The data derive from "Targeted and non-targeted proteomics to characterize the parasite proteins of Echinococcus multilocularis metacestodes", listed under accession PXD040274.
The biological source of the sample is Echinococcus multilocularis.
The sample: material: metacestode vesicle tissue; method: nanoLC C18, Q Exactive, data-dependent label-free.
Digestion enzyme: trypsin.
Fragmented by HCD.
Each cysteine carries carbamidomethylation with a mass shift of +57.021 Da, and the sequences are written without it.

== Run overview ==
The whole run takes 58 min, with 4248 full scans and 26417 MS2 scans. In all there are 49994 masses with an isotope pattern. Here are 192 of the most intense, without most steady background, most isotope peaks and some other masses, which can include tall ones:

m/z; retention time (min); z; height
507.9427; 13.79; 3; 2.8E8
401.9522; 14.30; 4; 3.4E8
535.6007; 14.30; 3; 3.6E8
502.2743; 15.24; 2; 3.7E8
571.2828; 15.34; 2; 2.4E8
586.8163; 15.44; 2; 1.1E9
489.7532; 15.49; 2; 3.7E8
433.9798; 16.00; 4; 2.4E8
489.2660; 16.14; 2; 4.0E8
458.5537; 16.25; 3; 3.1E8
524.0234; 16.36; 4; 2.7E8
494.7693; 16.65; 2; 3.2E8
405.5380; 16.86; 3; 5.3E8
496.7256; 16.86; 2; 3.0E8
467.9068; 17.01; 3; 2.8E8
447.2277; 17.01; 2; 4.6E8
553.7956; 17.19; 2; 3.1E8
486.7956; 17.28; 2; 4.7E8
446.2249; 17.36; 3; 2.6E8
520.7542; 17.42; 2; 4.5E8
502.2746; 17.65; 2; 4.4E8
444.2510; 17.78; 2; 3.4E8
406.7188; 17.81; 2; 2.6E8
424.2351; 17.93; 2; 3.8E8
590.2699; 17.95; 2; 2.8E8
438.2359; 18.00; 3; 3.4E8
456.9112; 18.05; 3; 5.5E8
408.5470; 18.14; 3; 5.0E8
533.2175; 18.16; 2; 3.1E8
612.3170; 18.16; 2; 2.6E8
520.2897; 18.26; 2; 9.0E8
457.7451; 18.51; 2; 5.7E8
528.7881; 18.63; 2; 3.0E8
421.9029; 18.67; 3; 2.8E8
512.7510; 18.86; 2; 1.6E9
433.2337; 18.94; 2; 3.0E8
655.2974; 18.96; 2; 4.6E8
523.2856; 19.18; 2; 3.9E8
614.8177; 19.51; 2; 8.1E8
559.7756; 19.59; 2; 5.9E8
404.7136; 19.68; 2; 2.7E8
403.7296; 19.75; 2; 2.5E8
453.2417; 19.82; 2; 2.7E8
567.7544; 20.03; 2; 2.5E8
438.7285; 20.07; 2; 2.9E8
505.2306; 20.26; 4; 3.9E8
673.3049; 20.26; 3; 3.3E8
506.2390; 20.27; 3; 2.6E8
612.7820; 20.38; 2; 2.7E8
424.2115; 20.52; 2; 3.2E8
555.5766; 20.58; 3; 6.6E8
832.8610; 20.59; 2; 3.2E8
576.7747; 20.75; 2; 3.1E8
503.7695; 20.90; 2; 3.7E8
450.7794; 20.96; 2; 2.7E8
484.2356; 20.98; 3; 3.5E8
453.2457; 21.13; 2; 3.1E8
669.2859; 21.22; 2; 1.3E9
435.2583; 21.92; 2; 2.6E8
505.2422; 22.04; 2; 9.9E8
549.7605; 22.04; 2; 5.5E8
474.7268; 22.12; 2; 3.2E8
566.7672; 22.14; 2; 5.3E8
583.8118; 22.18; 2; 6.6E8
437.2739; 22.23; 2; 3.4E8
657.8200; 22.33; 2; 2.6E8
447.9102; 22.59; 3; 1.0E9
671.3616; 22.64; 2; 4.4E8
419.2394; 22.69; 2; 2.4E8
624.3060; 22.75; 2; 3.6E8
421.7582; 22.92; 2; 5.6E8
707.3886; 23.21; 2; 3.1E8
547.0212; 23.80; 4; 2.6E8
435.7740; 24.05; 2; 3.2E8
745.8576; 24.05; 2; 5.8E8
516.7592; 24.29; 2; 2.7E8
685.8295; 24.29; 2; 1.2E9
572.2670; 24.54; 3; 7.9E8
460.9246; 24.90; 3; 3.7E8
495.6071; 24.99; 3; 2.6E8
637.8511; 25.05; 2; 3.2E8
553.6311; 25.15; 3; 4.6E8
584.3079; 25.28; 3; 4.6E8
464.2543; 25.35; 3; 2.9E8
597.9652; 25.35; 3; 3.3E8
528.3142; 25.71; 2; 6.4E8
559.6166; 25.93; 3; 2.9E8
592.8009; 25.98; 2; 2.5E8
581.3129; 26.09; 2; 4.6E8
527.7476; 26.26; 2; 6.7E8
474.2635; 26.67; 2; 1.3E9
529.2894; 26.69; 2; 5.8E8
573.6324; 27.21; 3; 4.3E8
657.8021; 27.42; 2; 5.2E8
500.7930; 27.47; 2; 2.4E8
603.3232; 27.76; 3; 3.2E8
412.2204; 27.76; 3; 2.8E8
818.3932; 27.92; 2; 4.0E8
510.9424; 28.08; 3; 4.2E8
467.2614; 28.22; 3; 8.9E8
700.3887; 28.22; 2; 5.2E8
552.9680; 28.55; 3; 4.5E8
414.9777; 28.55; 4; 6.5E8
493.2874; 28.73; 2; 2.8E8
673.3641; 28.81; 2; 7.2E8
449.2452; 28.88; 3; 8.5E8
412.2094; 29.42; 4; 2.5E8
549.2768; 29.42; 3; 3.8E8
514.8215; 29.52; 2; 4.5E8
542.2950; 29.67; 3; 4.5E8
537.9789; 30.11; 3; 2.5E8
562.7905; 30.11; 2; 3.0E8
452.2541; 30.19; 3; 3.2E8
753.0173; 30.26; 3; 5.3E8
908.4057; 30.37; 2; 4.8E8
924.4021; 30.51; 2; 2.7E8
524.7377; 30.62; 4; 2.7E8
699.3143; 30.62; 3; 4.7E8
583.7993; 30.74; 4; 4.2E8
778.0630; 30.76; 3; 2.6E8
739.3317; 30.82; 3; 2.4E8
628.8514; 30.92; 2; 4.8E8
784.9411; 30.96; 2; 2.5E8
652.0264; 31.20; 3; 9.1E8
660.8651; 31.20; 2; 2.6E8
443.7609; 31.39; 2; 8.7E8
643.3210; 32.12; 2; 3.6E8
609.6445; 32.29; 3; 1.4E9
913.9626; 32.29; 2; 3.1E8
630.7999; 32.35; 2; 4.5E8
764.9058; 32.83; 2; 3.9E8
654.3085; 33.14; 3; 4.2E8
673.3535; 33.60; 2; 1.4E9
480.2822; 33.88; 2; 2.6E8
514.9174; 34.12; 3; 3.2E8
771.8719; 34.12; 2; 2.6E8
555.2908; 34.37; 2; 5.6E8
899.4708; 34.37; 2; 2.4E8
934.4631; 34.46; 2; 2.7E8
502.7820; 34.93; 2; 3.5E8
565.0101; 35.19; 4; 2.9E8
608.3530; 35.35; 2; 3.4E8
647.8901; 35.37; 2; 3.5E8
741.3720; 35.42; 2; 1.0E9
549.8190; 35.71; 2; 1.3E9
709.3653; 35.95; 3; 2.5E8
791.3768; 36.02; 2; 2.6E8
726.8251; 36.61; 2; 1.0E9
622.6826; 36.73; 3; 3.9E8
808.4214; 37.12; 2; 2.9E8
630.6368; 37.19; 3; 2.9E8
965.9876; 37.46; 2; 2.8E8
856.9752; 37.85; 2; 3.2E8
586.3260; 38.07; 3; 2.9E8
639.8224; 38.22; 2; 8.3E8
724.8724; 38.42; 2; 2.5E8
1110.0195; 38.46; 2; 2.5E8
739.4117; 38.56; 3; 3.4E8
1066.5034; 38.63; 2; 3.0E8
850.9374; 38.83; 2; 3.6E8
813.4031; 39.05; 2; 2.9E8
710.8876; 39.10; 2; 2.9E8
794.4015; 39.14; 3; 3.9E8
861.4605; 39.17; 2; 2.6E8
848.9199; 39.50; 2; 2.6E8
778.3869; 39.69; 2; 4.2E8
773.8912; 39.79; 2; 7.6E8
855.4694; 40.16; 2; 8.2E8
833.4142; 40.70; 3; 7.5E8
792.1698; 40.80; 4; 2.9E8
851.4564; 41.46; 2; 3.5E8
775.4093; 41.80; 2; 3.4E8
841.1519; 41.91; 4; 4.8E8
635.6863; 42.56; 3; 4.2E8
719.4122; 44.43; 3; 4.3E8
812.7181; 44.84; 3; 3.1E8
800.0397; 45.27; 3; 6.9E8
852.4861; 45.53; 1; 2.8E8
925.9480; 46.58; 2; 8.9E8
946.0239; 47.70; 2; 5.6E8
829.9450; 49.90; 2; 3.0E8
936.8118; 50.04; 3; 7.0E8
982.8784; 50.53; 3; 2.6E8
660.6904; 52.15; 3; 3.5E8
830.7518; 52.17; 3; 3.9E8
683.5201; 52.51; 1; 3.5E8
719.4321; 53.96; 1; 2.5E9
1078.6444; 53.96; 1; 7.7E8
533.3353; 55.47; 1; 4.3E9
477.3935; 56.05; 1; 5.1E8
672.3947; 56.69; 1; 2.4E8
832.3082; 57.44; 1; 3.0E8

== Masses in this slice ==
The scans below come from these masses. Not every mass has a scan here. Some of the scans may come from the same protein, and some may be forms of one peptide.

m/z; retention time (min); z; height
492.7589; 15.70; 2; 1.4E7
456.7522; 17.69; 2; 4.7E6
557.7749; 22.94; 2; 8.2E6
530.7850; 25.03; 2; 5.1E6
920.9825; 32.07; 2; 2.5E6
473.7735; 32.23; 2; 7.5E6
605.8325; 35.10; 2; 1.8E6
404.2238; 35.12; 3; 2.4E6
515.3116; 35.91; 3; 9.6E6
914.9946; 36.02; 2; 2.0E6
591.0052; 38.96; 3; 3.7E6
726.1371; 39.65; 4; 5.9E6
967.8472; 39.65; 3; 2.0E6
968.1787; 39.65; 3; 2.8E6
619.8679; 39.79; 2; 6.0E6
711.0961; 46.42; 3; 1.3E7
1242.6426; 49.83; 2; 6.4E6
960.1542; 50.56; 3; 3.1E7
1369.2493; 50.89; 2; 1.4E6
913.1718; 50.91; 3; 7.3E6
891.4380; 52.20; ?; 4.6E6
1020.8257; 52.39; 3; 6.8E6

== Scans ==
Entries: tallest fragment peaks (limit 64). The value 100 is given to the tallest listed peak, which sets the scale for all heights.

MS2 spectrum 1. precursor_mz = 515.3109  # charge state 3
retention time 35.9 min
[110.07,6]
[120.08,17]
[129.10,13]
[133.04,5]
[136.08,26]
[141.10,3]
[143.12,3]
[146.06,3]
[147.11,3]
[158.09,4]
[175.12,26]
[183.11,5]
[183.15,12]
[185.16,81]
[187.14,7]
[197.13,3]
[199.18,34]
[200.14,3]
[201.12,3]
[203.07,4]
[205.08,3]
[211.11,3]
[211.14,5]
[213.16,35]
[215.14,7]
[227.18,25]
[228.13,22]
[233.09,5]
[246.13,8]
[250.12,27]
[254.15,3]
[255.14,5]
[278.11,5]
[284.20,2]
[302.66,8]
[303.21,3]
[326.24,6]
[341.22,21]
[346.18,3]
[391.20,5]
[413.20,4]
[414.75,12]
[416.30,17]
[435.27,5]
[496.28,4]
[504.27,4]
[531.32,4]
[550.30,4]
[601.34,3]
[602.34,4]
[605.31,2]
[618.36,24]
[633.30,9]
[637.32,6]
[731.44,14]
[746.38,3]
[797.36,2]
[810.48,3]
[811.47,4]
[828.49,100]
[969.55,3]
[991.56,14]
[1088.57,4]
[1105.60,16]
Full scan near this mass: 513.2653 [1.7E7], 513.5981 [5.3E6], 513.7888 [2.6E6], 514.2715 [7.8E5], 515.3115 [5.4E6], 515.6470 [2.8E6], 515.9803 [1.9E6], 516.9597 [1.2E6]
Candidate: VILLNYPISDLKR
Estimated confidence: 0.99
Also possible: none
Fragment assignments: 136.08 is imm(Y), 158.09 is y1-NH3, 175.12 is y1, 183.11 is internal IS-H2O, 183.15 is internal PI-CO, 185.16 is a2, 199.18 is internal IL-CO, 200.14 is y3-NH3²⁺, 201.12 is internal IS, 203.07 is internal SD, 211.14 is internal PI, 213.16 is b2, 227.18 is internal IL, 228.13 is internal LN, 250.12 is internal NY-CO, 278.11 is internal NY, 303.21 is y2, 326.24 is b3, 341.22 is internal LLN, 391.20 is internal LNY, 413.20 is internal PISD, 414.75 is y7²⁺, 416.30 is y3, 496.28 is y8²⁺, 531.32 is y4, 618.36 is y5, 731.44 is y6, 810.48 is y7-H2O, 811.47 is y7-NH3, 828.49 is y7, 991.56 is y8, 1088.57 is y9-NH3, 1105.60 is y9

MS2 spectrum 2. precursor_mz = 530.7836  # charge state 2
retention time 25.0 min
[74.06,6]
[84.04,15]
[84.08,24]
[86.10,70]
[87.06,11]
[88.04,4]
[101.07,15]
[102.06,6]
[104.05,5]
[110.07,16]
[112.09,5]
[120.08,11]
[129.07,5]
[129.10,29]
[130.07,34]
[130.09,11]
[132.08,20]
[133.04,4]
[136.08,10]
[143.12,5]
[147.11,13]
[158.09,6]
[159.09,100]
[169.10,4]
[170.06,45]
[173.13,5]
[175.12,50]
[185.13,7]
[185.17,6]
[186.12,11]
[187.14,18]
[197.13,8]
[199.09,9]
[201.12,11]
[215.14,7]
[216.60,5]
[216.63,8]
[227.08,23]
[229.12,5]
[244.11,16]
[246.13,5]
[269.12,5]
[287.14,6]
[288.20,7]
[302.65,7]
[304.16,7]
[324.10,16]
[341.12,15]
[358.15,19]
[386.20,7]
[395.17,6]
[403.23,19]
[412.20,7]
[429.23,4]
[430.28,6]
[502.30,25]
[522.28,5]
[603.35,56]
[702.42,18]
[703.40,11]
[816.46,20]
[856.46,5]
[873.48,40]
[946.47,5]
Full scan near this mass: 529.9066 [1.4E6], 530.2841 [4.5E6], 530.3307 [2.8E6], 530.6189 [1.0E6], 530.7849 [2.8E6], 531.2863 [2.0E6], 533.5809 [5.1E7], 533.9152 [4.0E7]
Candidate: WGNVTVVER with an M+1 precursor
Estimated confidence: 0.99
Also possible: none
Fragment assignments: 74.06 is imm(T), 84.04 is imm(E-H2O), 87.06 is imm(N), 102.06 is imm(E), 112.09 is imm(R-NH3), 158.09 is y1-NH3, 159.09 is imm(W), 173.13 is internal VT-CO, 175.12 is y1, 201.12 is internal VT, 229.12 is internal VE, 244.11 is b2, 287.14 is y2-NH3, 304.16 is y2, 341.12 is b3-NH3, 358.15 is b3, 386.20 is y3-NH3, 403.23 is y3, 502.30 is y4, 603.35 is y5, 702.42 is y6, 816.46 is y7, 856.46 is y8-NH3, 873.48 is y8

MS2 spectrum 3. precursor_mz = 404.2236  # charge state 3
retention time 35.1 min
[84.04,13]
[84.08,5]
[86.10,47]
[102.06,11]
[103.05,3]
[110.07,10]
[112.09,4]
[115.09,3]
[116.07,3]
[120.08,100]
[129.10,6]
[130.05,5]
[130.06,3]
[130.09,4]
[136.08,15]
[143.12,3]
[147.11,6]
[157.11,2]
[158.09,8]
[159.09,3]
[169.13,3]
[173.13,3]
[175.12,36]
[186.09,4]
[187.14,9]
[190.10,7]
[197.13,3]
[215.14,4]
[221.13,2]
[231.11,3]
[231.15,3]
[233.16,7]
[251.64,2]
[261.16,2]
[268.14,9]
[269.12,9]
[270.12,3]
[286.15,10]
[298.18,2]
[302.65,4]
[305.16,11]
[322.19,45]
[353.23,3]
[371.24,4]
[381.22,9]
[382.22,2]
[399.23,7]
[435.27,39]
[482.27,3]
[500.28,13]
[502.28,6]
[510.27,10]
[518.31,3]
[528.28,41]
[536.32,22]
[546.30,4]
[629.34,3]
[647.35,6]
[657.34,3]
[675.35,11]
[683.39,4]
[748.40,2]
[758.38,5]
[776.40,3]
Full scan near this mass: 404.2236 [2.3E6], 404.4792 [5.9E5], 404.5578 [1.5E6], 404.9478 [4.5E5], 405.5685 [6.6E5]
Candidate: ERLEFTLFR
Estimated confidence: 0.99
Also possible: none
Fragment assignments: 84.04 is imm(E-H2O), 86.10 is imm(L/I), 102.06 is a1, 112.09 is imm(R-NH3), 120.08 is imm(F), 157.11 is y1-H2O, 158.09 is y1-NH3, 175.12 is y1, 187.14 is internal TL-CO, 197.13 is internal TL-H2O, 215.14 is internal TL, 233.16 is internal LF-CO, 261.16 is internal LF, 268.14 is b2-H2O, 269.12 is b2-NH3, 286.15 is b2, 305.16 is y2-NH3, 322.19 is y2, 371.24 is a3, 381.22 is b3-H2O, 399.23 is b3, 435.27 is y3, 500.28 is a4, 510.27 is b4-H2O, 518.31 is y4-H2O, 528.28 is b4, 536.32 is y4, 546.30 is internal RLEF, 647.35 is a5, 657.34 is b5-H2O, 675.35 is b5, 683.39 is y5, 748.40 is a6, 758.38 is b6-H2O, 776.40 is b6

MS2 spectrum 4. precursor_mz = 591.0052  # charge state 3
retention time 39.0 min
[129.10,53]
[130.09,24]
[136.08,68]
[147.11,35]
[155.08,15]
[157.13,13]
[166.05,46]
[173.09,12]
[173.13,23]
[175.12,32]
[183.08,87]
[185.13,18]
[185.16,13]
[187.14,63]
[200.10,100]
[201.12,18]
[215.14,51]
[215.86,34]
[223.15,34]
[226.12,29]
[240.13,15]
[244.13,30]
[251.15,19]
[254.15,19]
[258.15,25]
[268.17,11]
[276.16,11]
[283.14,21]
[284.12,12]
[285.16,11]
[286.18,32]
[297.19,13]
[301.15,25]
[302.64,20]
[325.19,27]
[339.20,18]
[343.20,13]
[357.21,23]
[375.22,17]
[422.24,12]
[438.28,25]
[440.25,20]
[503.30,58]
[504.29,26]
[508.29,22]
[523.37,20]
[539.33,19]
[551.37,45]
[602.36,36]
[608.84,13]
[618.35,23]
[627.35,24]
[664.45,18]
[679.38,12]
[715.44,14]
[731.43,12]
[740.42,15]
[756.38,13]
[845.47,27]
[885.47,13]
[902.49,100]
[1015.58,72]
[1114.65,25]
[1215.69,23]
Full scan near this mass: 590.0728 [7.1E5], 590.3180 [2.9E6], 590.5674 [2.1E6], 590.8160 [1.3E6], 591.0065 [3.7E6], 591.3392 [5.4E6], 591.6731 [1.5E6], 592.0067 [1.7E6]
Candidate: AQTLAATVIGNLDKVEK
Estimated confidence: 0.99
Also possible: none
Fragment assignments: 129.10 is y1-H2O, 130.09 is y1-NH3, 147.11 is y1, 183.08 is b2-NH3, 200.10 is b2, 226.12 is internal AAT-H2O, 244.13 is internal AAT, 258.15 is y2-H2O, 268.17 is internal TLA-H2O, 276.16 is y2, 283.14 is b3-H2O, 284.12 is b3-NH3, 285.16 is internal IGN, 286.18 is internal TLA, 301.15 is b3, 325.19 is internal QTL-H2O, 343.20 is internal QTL, 357.21 is y3-H2O, 375.22 is y3, 508.29 is y9²⁺, 618.35 is y5, 679.38 is y13²⁺, 731.43 is y6, 845.47 is y7, 885.47 is y8-NH3, 902.49 is y8, 1015.58 is y9, 1114.65 is y10, 1215.69 is y11

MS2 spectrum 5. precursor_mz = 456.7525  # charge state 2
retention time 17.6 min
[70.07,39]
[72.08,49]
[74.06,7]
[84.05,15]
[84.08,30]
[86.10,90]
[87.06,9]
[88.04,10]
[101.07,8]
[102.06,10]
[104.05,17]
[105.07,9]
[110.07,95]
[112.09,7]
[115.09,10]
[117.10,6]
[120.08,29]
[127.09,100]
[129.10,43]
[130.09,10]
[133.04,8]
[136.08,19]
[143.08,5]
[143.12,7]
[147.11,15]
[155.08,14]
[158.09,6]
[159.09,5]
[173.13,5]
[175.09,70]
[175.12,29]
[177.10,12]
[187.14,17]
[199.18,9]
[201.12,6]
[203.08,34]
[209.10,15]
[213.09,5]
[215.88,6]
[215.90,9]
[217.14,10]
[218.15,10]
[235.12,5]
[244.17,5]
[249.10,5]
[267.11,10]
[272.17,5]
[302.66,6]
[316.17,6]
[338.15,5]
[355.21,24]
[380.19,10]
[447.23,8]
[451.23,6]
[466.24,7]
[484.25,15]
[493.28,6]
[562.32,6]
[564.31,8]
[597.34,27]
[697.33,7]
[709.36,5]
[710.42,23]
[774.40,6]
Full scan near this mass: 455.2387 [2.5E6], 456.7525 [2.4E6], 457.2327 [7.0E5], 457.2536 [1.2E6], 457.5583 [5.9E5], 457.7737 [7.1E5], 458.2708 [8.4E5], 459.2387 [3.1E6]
Candidate: AMLLEHAK
Estimated confidence: 0.99
Also possible: none
Fragment assignments: 84.05 is imm(E-H2O), 84.08 is imm(K-NH3), 86.10 is imm(L/I), 102.06 is imm(E), 104.05 is imm(M), 110.07 is imm(H), 129.10 is y1-H2O, 130.09 is y1-NH3, 147.11 is y1, 175.09 is a2, 201.12 is y2-NH3, 203.08 is b2, 209.10 is internal HA, 218.15 is y2, 249.10 is internal EH-H2O, 267.11 is internal EH, 316.17 is b3, 338.15 is internal EHA, 355.21 is y3, 380.19 is internal LEH, 451.23 is internal LEHA, 466.24 is y4-H2O, 484.25 is y4, 493.28 is internal LLEH, 597.34 is y5, 710.42 is y6

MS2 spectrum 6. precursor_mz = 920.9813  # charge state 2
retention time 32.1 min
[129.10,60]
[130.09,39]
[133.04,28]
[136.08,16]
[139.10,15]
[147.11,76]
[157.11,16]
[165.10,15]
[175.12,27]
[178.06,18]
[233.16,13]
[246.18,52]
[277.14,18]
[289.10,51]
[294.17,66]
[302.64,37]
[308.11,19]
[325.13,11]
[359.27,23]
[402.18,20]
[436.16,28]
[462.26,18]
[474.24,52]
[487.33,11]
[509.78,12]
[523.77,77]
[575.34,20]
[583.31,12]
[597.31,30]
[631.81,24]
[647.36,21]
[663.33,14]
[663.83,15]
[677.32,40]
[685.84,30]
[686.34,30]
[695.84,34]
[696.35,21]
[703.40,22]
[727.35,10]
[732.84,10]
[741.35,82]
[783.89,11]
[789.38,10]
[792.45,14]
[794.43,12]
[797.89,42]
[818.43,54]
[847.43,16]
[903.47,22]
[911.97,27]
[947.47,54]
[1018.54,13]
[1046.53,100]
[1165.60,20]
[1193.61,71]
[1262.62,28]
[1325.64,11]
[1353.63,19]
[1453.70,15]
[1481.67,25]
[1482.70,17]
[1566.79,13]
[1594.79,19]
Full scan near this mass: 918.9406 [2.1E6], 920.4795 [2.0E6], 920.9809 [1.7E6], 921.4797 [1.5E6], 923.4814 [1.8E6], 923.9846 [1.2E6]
Candidate: RHPALQDEVFCQLVK with an M+1 precursor
Estimated confidence: 0.99
Also possible: none
Fragment assignments: 129.10 is y1-H2O, 130.09 is y1-NH3, 133.04 is imm(C(cam)), 147.11 is y1, 246.18 is y2, 277.14 is b2-NH3, 289.10 is internal CQ, 294.17 is b2, 308.11 is internal FC, 359.27 is y3, 402.18 is internal CQL, 436.16 is internal FCQ, 462.26 is b4, 474.24 is b8²⁺, 487.33 is y4, 523.77 is b9²⁺, 575.34 is b5, 597.31 is b10²⁺, 647.36 is y5, 677.32 is b11²⁺, 703.40 is b6, 732.84 is b12-NH3²⁺, 741.35 is b12²⁺, 789.38 is b13-NH3²⁺, 794.43 is y6, 797.89 is b13²⁺, 818.43 is b7, 847.43 is b14²⁺, 911.97 is precursor-NH3²⁺, 947.47 is b8, 1018.54 is a9, 1046.53 is b9, 1165.60 is a10, 1193.61 is b10, 1325.64 is a11, 1353.63 is b11, 1566.79 is a13, 1594.79 is b13

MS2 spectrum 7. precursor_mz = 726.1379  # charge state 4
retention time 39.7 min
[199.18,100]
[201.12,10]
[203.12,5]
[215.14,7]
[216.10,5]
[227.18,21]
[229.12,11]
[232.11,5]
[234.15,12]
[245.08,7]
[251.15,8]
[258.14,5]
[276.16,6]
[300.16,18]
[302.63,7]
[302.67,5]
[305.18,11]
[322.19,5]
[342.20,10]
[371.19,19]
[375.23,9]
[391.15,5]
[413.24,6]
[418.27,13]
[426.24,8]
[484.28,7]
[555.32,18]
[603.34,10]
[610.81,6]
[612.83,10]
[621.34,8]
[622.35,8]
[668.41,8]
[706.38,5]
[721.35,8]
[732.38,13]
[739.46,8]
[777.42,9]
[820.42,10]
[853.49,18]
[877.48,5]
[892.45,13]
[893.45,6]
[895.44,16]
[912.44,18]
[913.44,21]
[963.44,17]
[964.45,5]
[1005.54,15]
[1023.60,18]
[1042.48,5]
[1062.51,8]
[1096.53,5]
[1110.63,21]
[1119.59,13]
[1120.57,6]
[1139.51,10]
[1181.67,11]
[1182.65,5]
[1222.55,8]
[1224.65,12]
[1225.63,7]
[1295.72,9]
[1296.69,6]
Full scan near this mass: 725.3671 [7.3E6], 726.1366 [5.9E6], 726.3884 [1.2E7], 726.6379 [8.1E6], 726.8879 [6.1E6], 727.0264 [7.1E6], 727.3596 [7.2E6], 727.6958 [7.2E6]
Candidate: LIDAIAIHGVDLNTCNASGLNALHLASK
Estimated confidence: 0.99
Also possible: none
Fragment assignments: 199.18 is a2, 201.12 is y4-NH3²⁺, 216.10 is internal NT, 227.18 is b2, 229.12 is internal ID, 234.15 is y2, 251.15 is internal IH, 258.14 is internal SGL, 300.16 is internal IDA, 305.18 is y3, 322.19 is internal AIH, 342.20 is b3, 371.19 is internal DAIA, 413.24 is b4, 418.27 is y4, 555.32 is y5, 668.41 is y6, 739.46 is y7, 853.49 is y8, 892.45 is y17²⁺, 1023.60 is y10, 1096.53 is y21²⁺, 1110.63 is y11, 1181.67 is y12, 1295.72 is y13
Likely co-fragmented peptide: TGPAVLTIESADEYEDIVEK (3+, m/z 727.03): 276.16 is y2, 375.23 is y3, 603.34 is y5, 732.38 is y6, 895.44 is y7, 1139.51 is y9

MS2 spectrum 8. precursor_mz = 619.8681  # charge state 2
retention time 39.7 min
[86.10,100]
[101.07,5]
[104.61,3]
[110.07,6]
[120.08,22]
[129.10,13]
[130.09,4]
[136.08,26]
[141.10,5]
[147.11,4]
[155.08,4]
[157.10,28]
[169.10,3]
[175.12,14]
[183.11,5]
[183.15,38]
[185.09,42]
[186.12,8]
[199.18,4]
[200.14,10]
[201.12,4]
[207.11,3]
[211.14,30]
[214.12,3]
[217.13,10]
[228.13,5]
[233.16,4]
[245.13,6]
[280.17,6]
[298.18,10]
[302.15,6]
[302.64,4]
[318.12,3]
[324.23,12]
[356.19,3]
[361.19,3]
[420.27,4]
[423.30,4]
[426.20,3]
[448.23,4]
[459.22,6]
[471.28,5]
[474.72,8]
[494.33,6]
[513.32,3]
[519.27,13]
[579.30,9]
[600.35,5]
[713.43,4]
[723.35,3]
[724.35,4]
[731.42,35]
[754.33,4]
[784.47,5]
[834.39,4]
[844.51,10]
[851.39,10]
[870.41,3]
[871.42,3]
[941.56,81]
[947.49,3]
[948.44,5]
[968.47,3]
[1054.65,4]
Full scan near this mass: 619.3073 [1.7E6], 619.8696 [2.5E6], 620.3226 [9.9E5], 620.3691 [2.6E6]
Candidate: SPIPIIVAICR
Estimated confidence: 0.99
Also possible: none
Fragment assignments: 86.10 is imm(L/I), 157.10 is a2, 175.12 is y1, 183.15 is internal PI-CO, 185.09 is b2, 211.14 is internal PI, 280.17 is b3-H2O, 298.18 is b3, 318.12 is y2-NH3, 324.23 is internal IPI, 423.30 is internal PIIV, 448.23 is y3, 471.28 is y8²⁺, 494.33 is internal PIIVA, 519.27 is y4, 731.42 is y6, 844.51 is y7, 941.56 is y8

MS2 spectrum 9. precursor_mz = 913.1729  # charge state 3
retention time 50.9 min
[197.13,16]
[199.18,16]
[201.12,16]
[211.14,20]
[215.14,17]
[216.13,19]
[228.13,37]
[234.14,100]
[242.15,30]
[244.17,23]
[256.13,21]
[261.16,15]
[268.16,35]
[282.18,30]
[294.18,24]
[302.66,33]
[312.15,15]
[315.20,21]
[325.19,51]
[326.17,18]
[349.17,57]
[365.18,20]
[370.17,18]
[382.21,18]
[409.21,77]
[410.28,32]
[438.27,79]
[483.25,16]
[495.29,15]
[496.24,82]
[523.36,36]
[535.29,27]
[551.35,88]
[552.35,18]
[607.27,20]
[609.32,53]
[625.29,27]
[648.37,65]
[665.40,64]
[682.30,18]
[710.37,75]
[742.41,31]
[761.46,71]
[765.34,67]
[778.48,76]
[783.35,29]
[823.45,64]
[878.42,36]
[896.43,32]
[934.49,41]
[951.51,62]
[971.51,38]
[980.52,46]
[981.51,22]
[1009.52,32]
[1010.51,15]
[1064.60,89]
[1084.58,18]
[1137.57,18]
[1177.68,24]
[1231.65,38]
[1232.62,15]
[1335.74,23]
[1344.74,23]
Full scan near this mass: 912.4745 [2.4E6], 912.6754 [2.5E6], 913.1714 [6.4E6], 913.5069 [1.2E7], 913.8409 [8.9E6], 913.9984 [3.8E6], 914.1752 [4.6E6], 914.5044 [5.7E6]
Candidate: LNPGLGILPPVDSEGTLIQLTLFDSK
Estimated confidence: 0.99
Also possible: none
Fragment assignments: 197.13 is internal PV, 211.14 is internal LP, 215.14 is internal TL, 216.13 is y2-H2O, 228.13 is b2, 234.14 is y2, 242.15 is internal IQ, 261.16 is internal LF, 268.16 is internal PGL, 294.18 is internal PPV, 312.15 is internal PVD, 325.19 is b3, 349.17 is y3, 365.18 is b4-NH3, 382.21 is b4, 409.21 is internal PPVD, 438.27 is internal PGLGI, 495.29 is b5, 496.24 is y4, 535.29 is b6-NH3, 551.35 is internal PGLGIL, 609.32 is y5, 625.29 is internal PPVDSE, 648.37 is b7-NH3, 665.40 is b7, 710.37 is y6, 761.46 is b8-NH3, 778.48 is b8, 823.45 is y7, 934.49 is y8-NH3, 951.51 is y8, 971.51 is y18-H2O²⁺, 980.52 is y18²⁺, 1064.60 is y9, 1177.68 is y10
Likely co-fragmented peptide: NSPAIIFIDELDAIAPK (2+, m/z 914.00): 244.17 is y2, 315.20 is y3, 370.17 is b4, 483.25 is b5, 1084.58 is y10, 1231.65 is y11, 1344.74 is y12

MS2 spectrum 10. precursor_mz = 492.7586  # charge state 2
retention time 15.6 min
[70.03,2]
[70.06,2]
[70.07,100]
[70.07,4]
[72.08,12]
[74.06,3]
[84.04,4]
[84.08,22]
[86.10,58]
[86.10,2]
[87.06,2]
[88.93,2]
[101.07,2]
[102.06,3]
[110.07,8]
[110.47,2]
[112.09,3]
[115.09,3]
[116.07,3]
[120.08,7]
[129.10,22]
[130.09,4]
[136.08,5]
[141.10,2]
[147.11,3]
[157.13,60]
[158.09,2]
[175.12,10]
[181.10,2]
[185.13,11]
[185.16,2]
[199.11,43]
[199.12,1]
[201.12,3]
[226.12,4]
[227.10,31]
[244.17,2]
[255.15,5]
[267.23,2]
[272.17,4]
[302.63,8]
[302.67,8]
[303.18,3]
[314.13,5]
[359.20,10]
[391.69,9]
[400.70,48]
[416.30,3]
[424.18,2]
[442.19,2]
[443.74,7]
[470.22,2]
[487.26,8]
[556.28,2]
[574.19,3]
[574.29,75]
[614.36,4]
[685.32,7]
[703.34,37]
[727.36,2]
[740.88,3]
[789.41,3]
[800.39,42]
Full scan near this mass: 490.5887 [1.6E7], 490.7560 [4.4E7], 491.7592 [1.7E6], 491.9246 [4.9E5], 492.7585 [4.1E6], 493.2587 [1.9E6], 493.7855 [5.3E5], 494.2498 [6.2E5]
Candidate: ALPESQSPR
Estimated confidence: 0.99
Also possible: none
Fragment assignments: 70.07 is imm(P), 84.04 is imm(E-H2O), 86.10 is imm(L/I), 101.07 is imm(Q), 102.06 is imm(E), 112.09 is imm(R-NH3), 157.13 is a2, 158.09 is y1-NH3, 175.12 is y1, 185.13 is b2, 199.11 is internal PE-CO, 227.10 is internal PE, 255.15 is y2-NH3, 272.17 is y2, 314.13 is internal PES, 359.20 is y3, 391.69 is y7-H2O²⁺, 400.70 is y7²⁺, 442.19 is internal PESQ, 487.26 is y4, 556.28 is y5-H2O, 574.29 is y5, 685.32 is y6-H2O, 703.34 is y6, 800.39 is y7

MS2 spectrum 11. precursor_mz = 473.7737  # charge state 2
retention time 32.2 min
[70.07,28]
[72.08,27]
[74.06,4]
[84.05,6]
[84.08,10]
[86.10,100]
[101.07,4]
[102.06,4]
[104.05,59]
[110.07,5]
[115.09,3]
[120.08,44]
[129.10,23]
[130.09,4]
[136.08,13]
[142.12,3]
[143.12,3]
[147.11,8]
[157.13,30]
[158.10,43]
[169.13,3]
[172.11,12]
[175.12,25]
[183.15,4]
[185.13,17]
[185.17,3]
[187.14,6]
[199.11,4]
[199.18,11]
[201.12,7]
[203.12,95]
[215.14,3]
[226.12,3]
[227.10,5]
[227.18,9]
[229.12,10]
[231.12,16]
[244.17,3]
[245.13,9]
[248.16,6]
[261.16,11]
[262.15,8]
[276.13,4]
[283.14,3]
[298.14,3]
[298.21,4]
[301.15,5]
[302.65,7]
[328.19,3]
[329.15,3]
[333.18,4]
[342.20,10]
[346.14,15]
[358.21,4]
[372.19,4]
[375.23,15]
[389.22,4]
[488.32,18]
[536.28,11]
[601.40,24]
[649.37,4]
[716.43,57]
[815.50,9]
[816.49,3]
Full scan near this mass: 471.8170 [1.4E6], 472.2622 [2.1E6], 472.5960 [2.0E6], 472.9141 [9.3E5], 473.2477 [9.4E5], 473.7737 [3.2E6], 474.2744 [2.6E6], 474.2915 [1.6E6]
Candidate: MVDLLISR
Estimated confidence: 0.99
Also possible: none
Fragment assignments: 72.08 is imm(V), 86.10 is imm(L/I), 104.05 is imm(M), 175.12 is y1, 199.18 is internal LL-CO, 201.12 is internal IS, 203.12 is a2, 227.18 is internal LL, 229.12 is internal DL, 231.12 is b2, 245.13 is y2-NH3, 262.15 is y2, 328.19 is internal VDL, 342.20 is internal DLL, 346.14 is b3, 358.21 is y3-NH3, 375.23 is y3, 488.32 is y4, 601.40 is y5, 716.43 is y6, 815.50 is y7
Likely co-fragmented peptide: ALLIFQNK (2+, m/z 473.79): 147.11 is y1, 185.13 is b2, 261.16 is y2, 298.21 is b3, 389.22 is y3, 536.28 is y4, 649.37 is y5

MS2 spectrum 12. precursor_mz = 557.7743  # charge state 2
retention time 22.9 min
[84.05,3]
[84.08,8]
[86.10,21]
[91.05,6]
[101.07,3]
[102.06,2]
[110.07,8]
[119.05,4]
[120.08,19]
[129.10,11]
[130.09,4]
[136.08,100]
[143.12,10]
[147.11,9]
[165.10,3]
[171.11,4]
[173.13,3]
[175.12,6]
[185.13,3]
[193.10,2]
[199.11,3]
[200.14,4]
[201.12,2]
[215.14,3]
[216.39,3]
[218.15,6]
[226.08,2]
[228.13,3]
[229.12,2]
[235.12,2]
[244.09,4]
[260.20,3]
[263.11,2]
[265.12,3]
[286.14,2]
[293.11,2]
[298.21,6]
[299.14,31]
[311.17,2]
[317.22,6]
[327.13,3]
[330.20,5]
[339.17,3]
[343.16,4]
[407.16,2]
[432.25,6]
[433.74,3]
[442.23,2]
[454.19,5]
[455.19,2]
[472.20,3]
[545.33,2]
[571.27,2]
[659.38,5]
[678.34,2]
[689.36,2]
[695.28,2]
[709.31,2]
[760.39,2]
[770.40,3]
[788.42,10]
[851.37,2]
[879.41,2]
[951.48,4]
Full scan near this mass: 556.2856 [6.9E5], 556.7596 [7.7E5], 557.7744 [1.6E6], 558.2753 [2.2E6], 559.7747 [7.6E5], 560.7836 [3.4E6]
Candidate: YYENIDVAK
Estimated confidence: 0.99
Also possible: none
Fragment assignments: 84.05 is imm(E-H2O), 84.08 is imm(K-NH3), 86.10 is imm(L/I), 102.06 is imm(E), 129.10 is y1-H2O, 130.09 is y1-NH3, 136.08 is imm(Y), 143.12 is internal VA-CO, 147.11 is y1, 171.11 is internal VA, 200.14 is y2-H2O, 201.12 is y2-NH3, 218.15 is y2, 226.08 is internal EN-H2O, 228.13 is internal NI, 229.12 is internal ID, 244.09 is internal EN, 265.12 is internal YE-CO, 286.14 is internal DVA, 293.11 is internal YE, 299.14 is a2, 317.22 is y3, 327.13 is b2, 343.16 is internal NID, 407.16 is internal YEN, 432.25 is y4, 442.23 is internal NIDV, 472.20 is internal ENID, 545.33 is y5, 659.38 is y6, 770.40 is y7-H2O, 788.42 is y7, 951.48 is y8

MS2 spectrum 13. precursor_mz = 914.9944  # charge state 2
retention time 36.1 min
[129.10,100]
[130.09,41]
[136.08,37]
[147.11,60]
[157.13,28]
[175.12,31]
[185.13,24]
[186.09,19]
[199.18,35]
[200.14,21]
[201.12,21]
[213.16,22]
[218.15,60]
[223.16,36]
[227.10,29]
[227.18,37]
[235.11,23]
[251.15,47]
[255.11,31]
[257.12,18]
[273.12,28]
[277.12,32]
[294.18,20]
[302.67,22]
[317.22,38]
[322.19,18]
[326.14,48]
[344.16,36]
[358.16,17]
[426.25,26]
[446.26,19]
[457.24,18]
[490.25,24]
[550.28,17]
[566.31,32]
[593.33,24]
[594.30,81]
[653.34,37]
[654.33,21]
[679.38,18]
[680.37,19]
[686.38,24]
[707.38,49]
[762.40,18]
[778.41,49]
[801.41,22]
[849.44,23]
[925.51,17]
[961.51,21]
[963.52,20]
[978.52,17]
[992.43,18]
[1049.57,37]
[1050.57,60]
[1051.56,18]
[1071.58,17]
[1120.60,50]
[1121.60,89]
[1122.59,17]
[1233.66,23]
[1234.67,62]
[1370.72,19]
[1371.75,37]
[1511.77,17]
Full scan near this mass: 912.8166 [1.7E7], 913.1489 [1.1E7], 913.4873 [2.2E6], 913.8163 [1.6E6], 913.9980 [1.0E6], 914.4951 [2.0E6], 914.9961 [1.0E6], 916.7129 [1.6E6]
Candidate: GNTALHIASLAGQFEVAK with an M+2 precursor
Estimated confidence: 0.99
Also possible: none
Fragment assignments: 129.10 is y1-H2O, 130.09 is y1-NH3, 147.11 is y1, 157.13 is internal AL-CO, 185.13 is internal AL, 186.09 is internal GQ, 200.14 is y2-H2O, 201.12 is y2-NH3, 218.15 is y2, 223.16 is internal LH-CO, 251.15 is internal LH, 255.11 is b3-H2O, 257.12 is internal AGQ, 273.12 is b3, 277.12 is internal FE, 317.22 is y3, 322.19 is internal ALH, 326.14 is b4-H2O, 344.16 is b4, 446.26 is y4, 457.24 is b5, 566.31 is a6, 593.33 is y5, 594.30 is b6, 707.38 is b7, 778.41 is b8, 849.44 is y8, 961.51 is b10-NH3, 978.52 is b10, 1049.57 is b11, 1050.57 is b11 iso1, 1120.60 is y11, 1121.60 is y11 iso1, 1233.66 is y12, 1234.67 is b13, 1370.72 is y13

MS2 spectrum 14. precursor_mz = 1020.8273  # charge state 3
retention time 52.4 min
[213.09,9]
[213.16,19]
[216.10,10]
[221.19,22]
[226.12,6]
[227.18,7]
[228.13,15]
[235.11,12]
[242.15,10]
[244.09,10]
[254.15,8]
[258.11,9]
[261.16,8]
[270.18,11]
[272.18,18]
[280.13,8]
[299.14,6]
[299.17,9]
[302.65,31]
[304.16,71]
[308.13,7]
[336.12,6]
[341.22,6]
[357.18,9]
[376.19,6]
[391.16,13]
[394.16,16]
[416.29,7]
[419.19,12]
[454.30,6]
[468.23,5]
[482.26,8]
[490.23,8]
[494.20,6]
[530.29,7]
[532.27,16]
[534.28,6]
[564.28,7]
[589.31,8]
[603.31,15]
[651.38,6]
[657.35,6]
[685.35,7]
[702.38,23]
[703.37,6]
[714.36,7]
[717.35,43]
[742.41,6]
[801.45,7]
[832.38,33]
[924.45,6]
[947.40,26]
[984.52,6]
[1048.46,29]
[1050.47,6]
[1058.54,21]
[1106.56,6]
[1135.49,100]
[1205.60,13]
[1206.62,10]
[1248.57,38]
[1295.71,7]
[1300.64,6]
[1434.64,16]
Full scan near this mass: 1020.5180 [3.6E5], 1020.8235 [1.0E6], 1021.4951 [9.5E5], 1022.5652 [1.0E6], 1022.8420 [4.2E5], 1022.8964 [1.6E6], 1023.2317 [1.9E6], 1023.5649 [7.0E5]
Candidate: VLFDQVVEQFLSGYWISTDDGQLDER with an M+1 precursor
Estimated confidence: 0.99
Also possible: none
Fragment assignments: 213.16 is b2, 216.10 is internal DQ-CO, 228.13 is internal QV, 242.15 is internal QL, 244.09 is internal DQ, 258.11 is internal EQ, 261.16 is internal LF, 299.17 is internal GQL, 304.16 is y2, 357.18 is internal VEQ, 376.19 is internal LFD, 391.16 is internal FDQ, 419.19 is y3, 490.23 is internal FDQV, 532.27 is y4, 603.31 is b5, 685.35 is b6-NH3, 702.38 is b6, 717.35 is y6, 801.45 is b7, 832.38 is y7, 947.40 is y8, 1048.46 is y9, 1058.54 is b9, 1135.49 is y10, 1205.60 is b10, 1248.57 is y11, 1434.64 is y12

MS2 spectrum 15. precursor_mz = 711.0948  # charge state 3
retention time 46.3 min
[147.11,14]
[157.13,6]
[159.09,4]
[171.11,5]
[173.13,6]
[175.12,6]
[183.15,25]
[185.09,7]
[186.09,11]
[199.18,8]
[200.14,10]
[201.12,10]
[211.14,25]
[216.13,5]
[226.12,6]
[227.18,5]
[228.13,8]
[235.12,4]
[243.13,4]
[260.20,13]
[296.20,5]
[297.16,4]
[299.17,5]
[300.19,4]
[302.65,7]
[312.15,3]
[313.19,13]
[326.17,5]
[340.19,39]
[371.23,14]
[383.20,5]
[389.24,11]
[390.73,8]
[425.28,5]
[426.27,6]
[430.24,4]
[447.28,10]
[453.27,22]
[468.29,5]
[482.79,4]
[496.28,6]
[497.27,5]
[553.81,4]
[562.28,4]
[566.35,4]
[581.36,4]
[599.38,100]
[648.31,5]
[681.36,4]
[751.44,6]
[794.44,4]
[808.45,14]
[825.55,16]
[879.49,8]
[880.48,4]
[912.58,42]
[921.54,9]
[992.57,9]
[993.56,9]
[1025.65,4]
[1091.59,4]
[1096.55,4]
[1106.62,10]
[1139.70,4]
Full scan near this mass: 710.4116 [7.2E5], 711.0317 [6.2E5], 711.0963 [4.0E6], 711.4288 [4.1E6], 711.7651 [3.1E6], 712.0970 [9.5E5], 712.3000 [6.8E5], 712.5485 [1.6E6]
Candidate: LPSKPLDGIANLSLIPIELK
Estimated confidence: 0.99
Also possible: none
Fragment assignments: 147.11 is y1, 171.11 is internal GI, 173.13 is internal LS-CO, 183.15 is a2, 185.09 is internal PS, 186.09 is internal AN, 199.18 is internal LI-CO, 200.14 is internal NL-CO, 201.12 is internal LS, 211.14 is b2, 216.13 is internal SK, 227.18 is internal LI, 228.13 is internal NL, 243.13 is internal IE, 260.20 is y2, 299.17 is internal IAN, 300.19 is y5²⁺, 313.19 is internal PSK, 326.17 is internal PLD, 340.19 is internal PIE, 371.23 is y3-H2O, 383.20 is internal PLDG, 389.24 is y3, 426.27 is b4, 453.27 is internal IPIE, 496.28 is internal PLDGI, 553.81 is b11²⁺, 581.36 is y5-H2O, 599.38 is y5, 751.44 is b7, 808.45 is b8, 825.55 is y7, 912.58 is y8, 921.54 is b9, 992.57 is b10, 1025.65 is y9, 1106.62 is b11, 1139.70 is y10

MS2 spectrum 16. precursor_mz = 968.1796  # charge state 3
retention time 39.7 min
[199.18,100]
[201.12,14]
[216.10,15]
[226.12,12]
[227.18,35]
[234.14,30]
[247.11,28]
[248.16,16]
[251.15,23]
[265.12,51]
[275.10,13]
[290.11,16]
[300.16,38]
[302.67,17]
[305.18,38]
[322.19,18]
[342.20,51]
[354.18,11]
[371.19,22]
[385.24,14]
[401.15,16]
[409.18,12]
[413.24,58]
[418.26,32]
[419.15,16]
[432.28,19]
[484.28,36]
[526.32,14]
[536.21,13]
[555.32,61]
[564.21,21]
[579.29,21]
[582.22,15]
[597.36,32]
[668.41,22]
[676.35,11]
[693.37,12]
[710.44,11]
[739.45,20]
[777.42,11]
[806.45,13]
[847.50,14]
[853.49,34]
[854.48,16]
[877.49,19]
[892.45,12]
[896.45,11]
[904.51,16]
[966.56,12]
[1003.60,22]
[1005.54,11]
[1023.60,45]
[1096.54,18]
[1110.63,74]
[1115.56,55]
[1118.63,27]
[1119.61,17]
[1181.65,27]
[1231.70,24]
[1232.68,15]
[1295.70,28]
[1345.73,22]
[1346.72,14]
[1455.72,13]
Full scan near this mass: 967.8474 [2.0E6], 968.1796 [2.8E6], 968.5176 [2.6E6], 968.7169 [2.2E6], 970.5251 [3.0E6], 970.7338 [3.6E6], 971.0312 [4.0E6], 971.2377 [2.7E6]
Candidate: LIDAIAIHGVDLNTCNASGLNALHLASK with an M+1 precursor
Estimated confidence: 0.99
Also possible: none
Fragment assignments: 199.18 is a2, 201.12 is y4-NH3²⁺, 216.10 is internal NT, 227.18 is b2, 234.14 is y2, 251.15 is internal IH, 300.16 is internal IDA, 305.18 is y3, 322.19 is internal AIH, 342.20 is b3, 371.19 is internal DAIA, 385.24 is a4, 409.18 is internal HGVD, 413.24 is b4, 418.26 is y4, 526.32 is b5, 555.32 is y5, 597.36 is b6, 668.41 is y6, 710.44 is b7, 739.45 is y7, 847.50 is b8, 853.49 is y8, 892.45 is y17²⁺, 896.45 is b17²⁺, 904.51 is b9, 966.56 is y9, 1003.60 is b10, 1023.60 is y10, 1096.54 is y21²⁺, 1110.63 is y11, 1118.63 is b11, 1181.65 is y12, 1231.70 is b12, 1295.70 is y13, 1345.73 is b13, 1455.72 is y14

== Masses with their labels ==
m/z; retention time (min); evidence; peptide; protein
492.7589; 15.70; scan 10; ALPESQSPR; Myosin XV (A0A068YKH5)
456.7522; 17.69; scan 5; AMLLEHAK; Myosin XV (A0A068YKH5)
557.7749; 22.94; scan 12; YYENIDVAK; Myosin XV (A0A068YKH5)
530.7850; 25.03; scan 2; WGNVTVVER with an M+1 precursor; Ankyrin: unc (A0A068YJ55)
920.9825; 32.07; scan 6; RHPALQDEVFCQLVK with an M+1 precursor; Myosin XV (A0A068YKH5)
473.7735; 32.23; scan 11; MVDLLISR; Ankyrin: unc (A0A068YJ55)
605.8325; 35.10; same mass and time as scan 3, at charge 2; ERLEFTLFR; Myosin XV (A0A068YKH5)
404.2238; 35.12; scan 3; ERLEFTLFR; Myosin XV (A0A068YKH5)
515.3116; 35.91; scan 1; VILLNYPISDLKR; Myosin XV (A0A068YKH5)
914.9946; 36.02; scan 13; GNTALHIASLAGQFEVAK with an M+2 precursor; Ankyrin: unc (A0A068YJ55)
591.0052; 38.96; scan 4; AQTLAATVIGNLDKVEK; Myosin XV (A0A068YKH5)
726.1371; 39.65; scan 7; LIDAIAIHGVDLNTCNASGLNALHLASK; Ankyrin: unc (A0A068YJ55)
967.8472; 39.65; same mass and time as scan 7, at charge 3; LIDAIAIHGVDLNTCNASGLNALHLASK; Ankyrin: unc (A0A068YJ55)
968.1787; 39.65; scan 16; LIDAIAIHGVDLNTCNASGLNALHLASK with an M+1 precursor; Ankyrin: unc (A0A068YJ55)
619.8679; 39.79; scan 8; SPIPIIVAICR; Myosin XV (A0A068YKH5)
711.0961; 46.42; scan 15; LPSKPLDGIANLSLIPIELK; Myosin XV (A0A068YKH5)
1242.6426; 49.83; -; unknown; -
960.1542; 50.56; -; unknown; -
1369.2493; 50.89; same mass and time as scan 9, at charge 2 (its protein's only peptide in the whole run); LNPGLGILPPVDSEGTLIQLTLFDSK; Nervana 2 (A0A068XTM5) (rests on one peptide)
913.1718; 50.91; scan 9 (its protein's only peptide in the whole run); LNPGLGILPPVDSEGTLIQLTLFDSK; Nervana 2 (A0A068XTM5) (rests on one peptide)
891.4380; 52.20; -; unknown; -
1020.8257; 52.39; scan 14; VLFDQVVEQFLSGYWISTDDGQLDER with an M+1 precursor; Myosin XV (A0A068YKH5)

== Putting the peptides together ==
- Scans 1, 3, 4, 5, 6, 8, 10, 12, 14 and 15: 10 peptides of Myosin XV (EmuJ_001038000, A0A068YKH5). These scans cover residues 1697-1711, 1746-1753, 1762-1778, 1841-1869, 1910-1935, 2021-2029, 2034-2053 and 2065-2077 of its 2127 residues.
- Scans 2, 7, 11, 13 and 16: 4 peptides of Ankyrin: unc (EmuJ_001107000, A0A068YJ55). These scans cover residues 39-66, 90-107, 233-240 and 261-269 of its 1934 residues.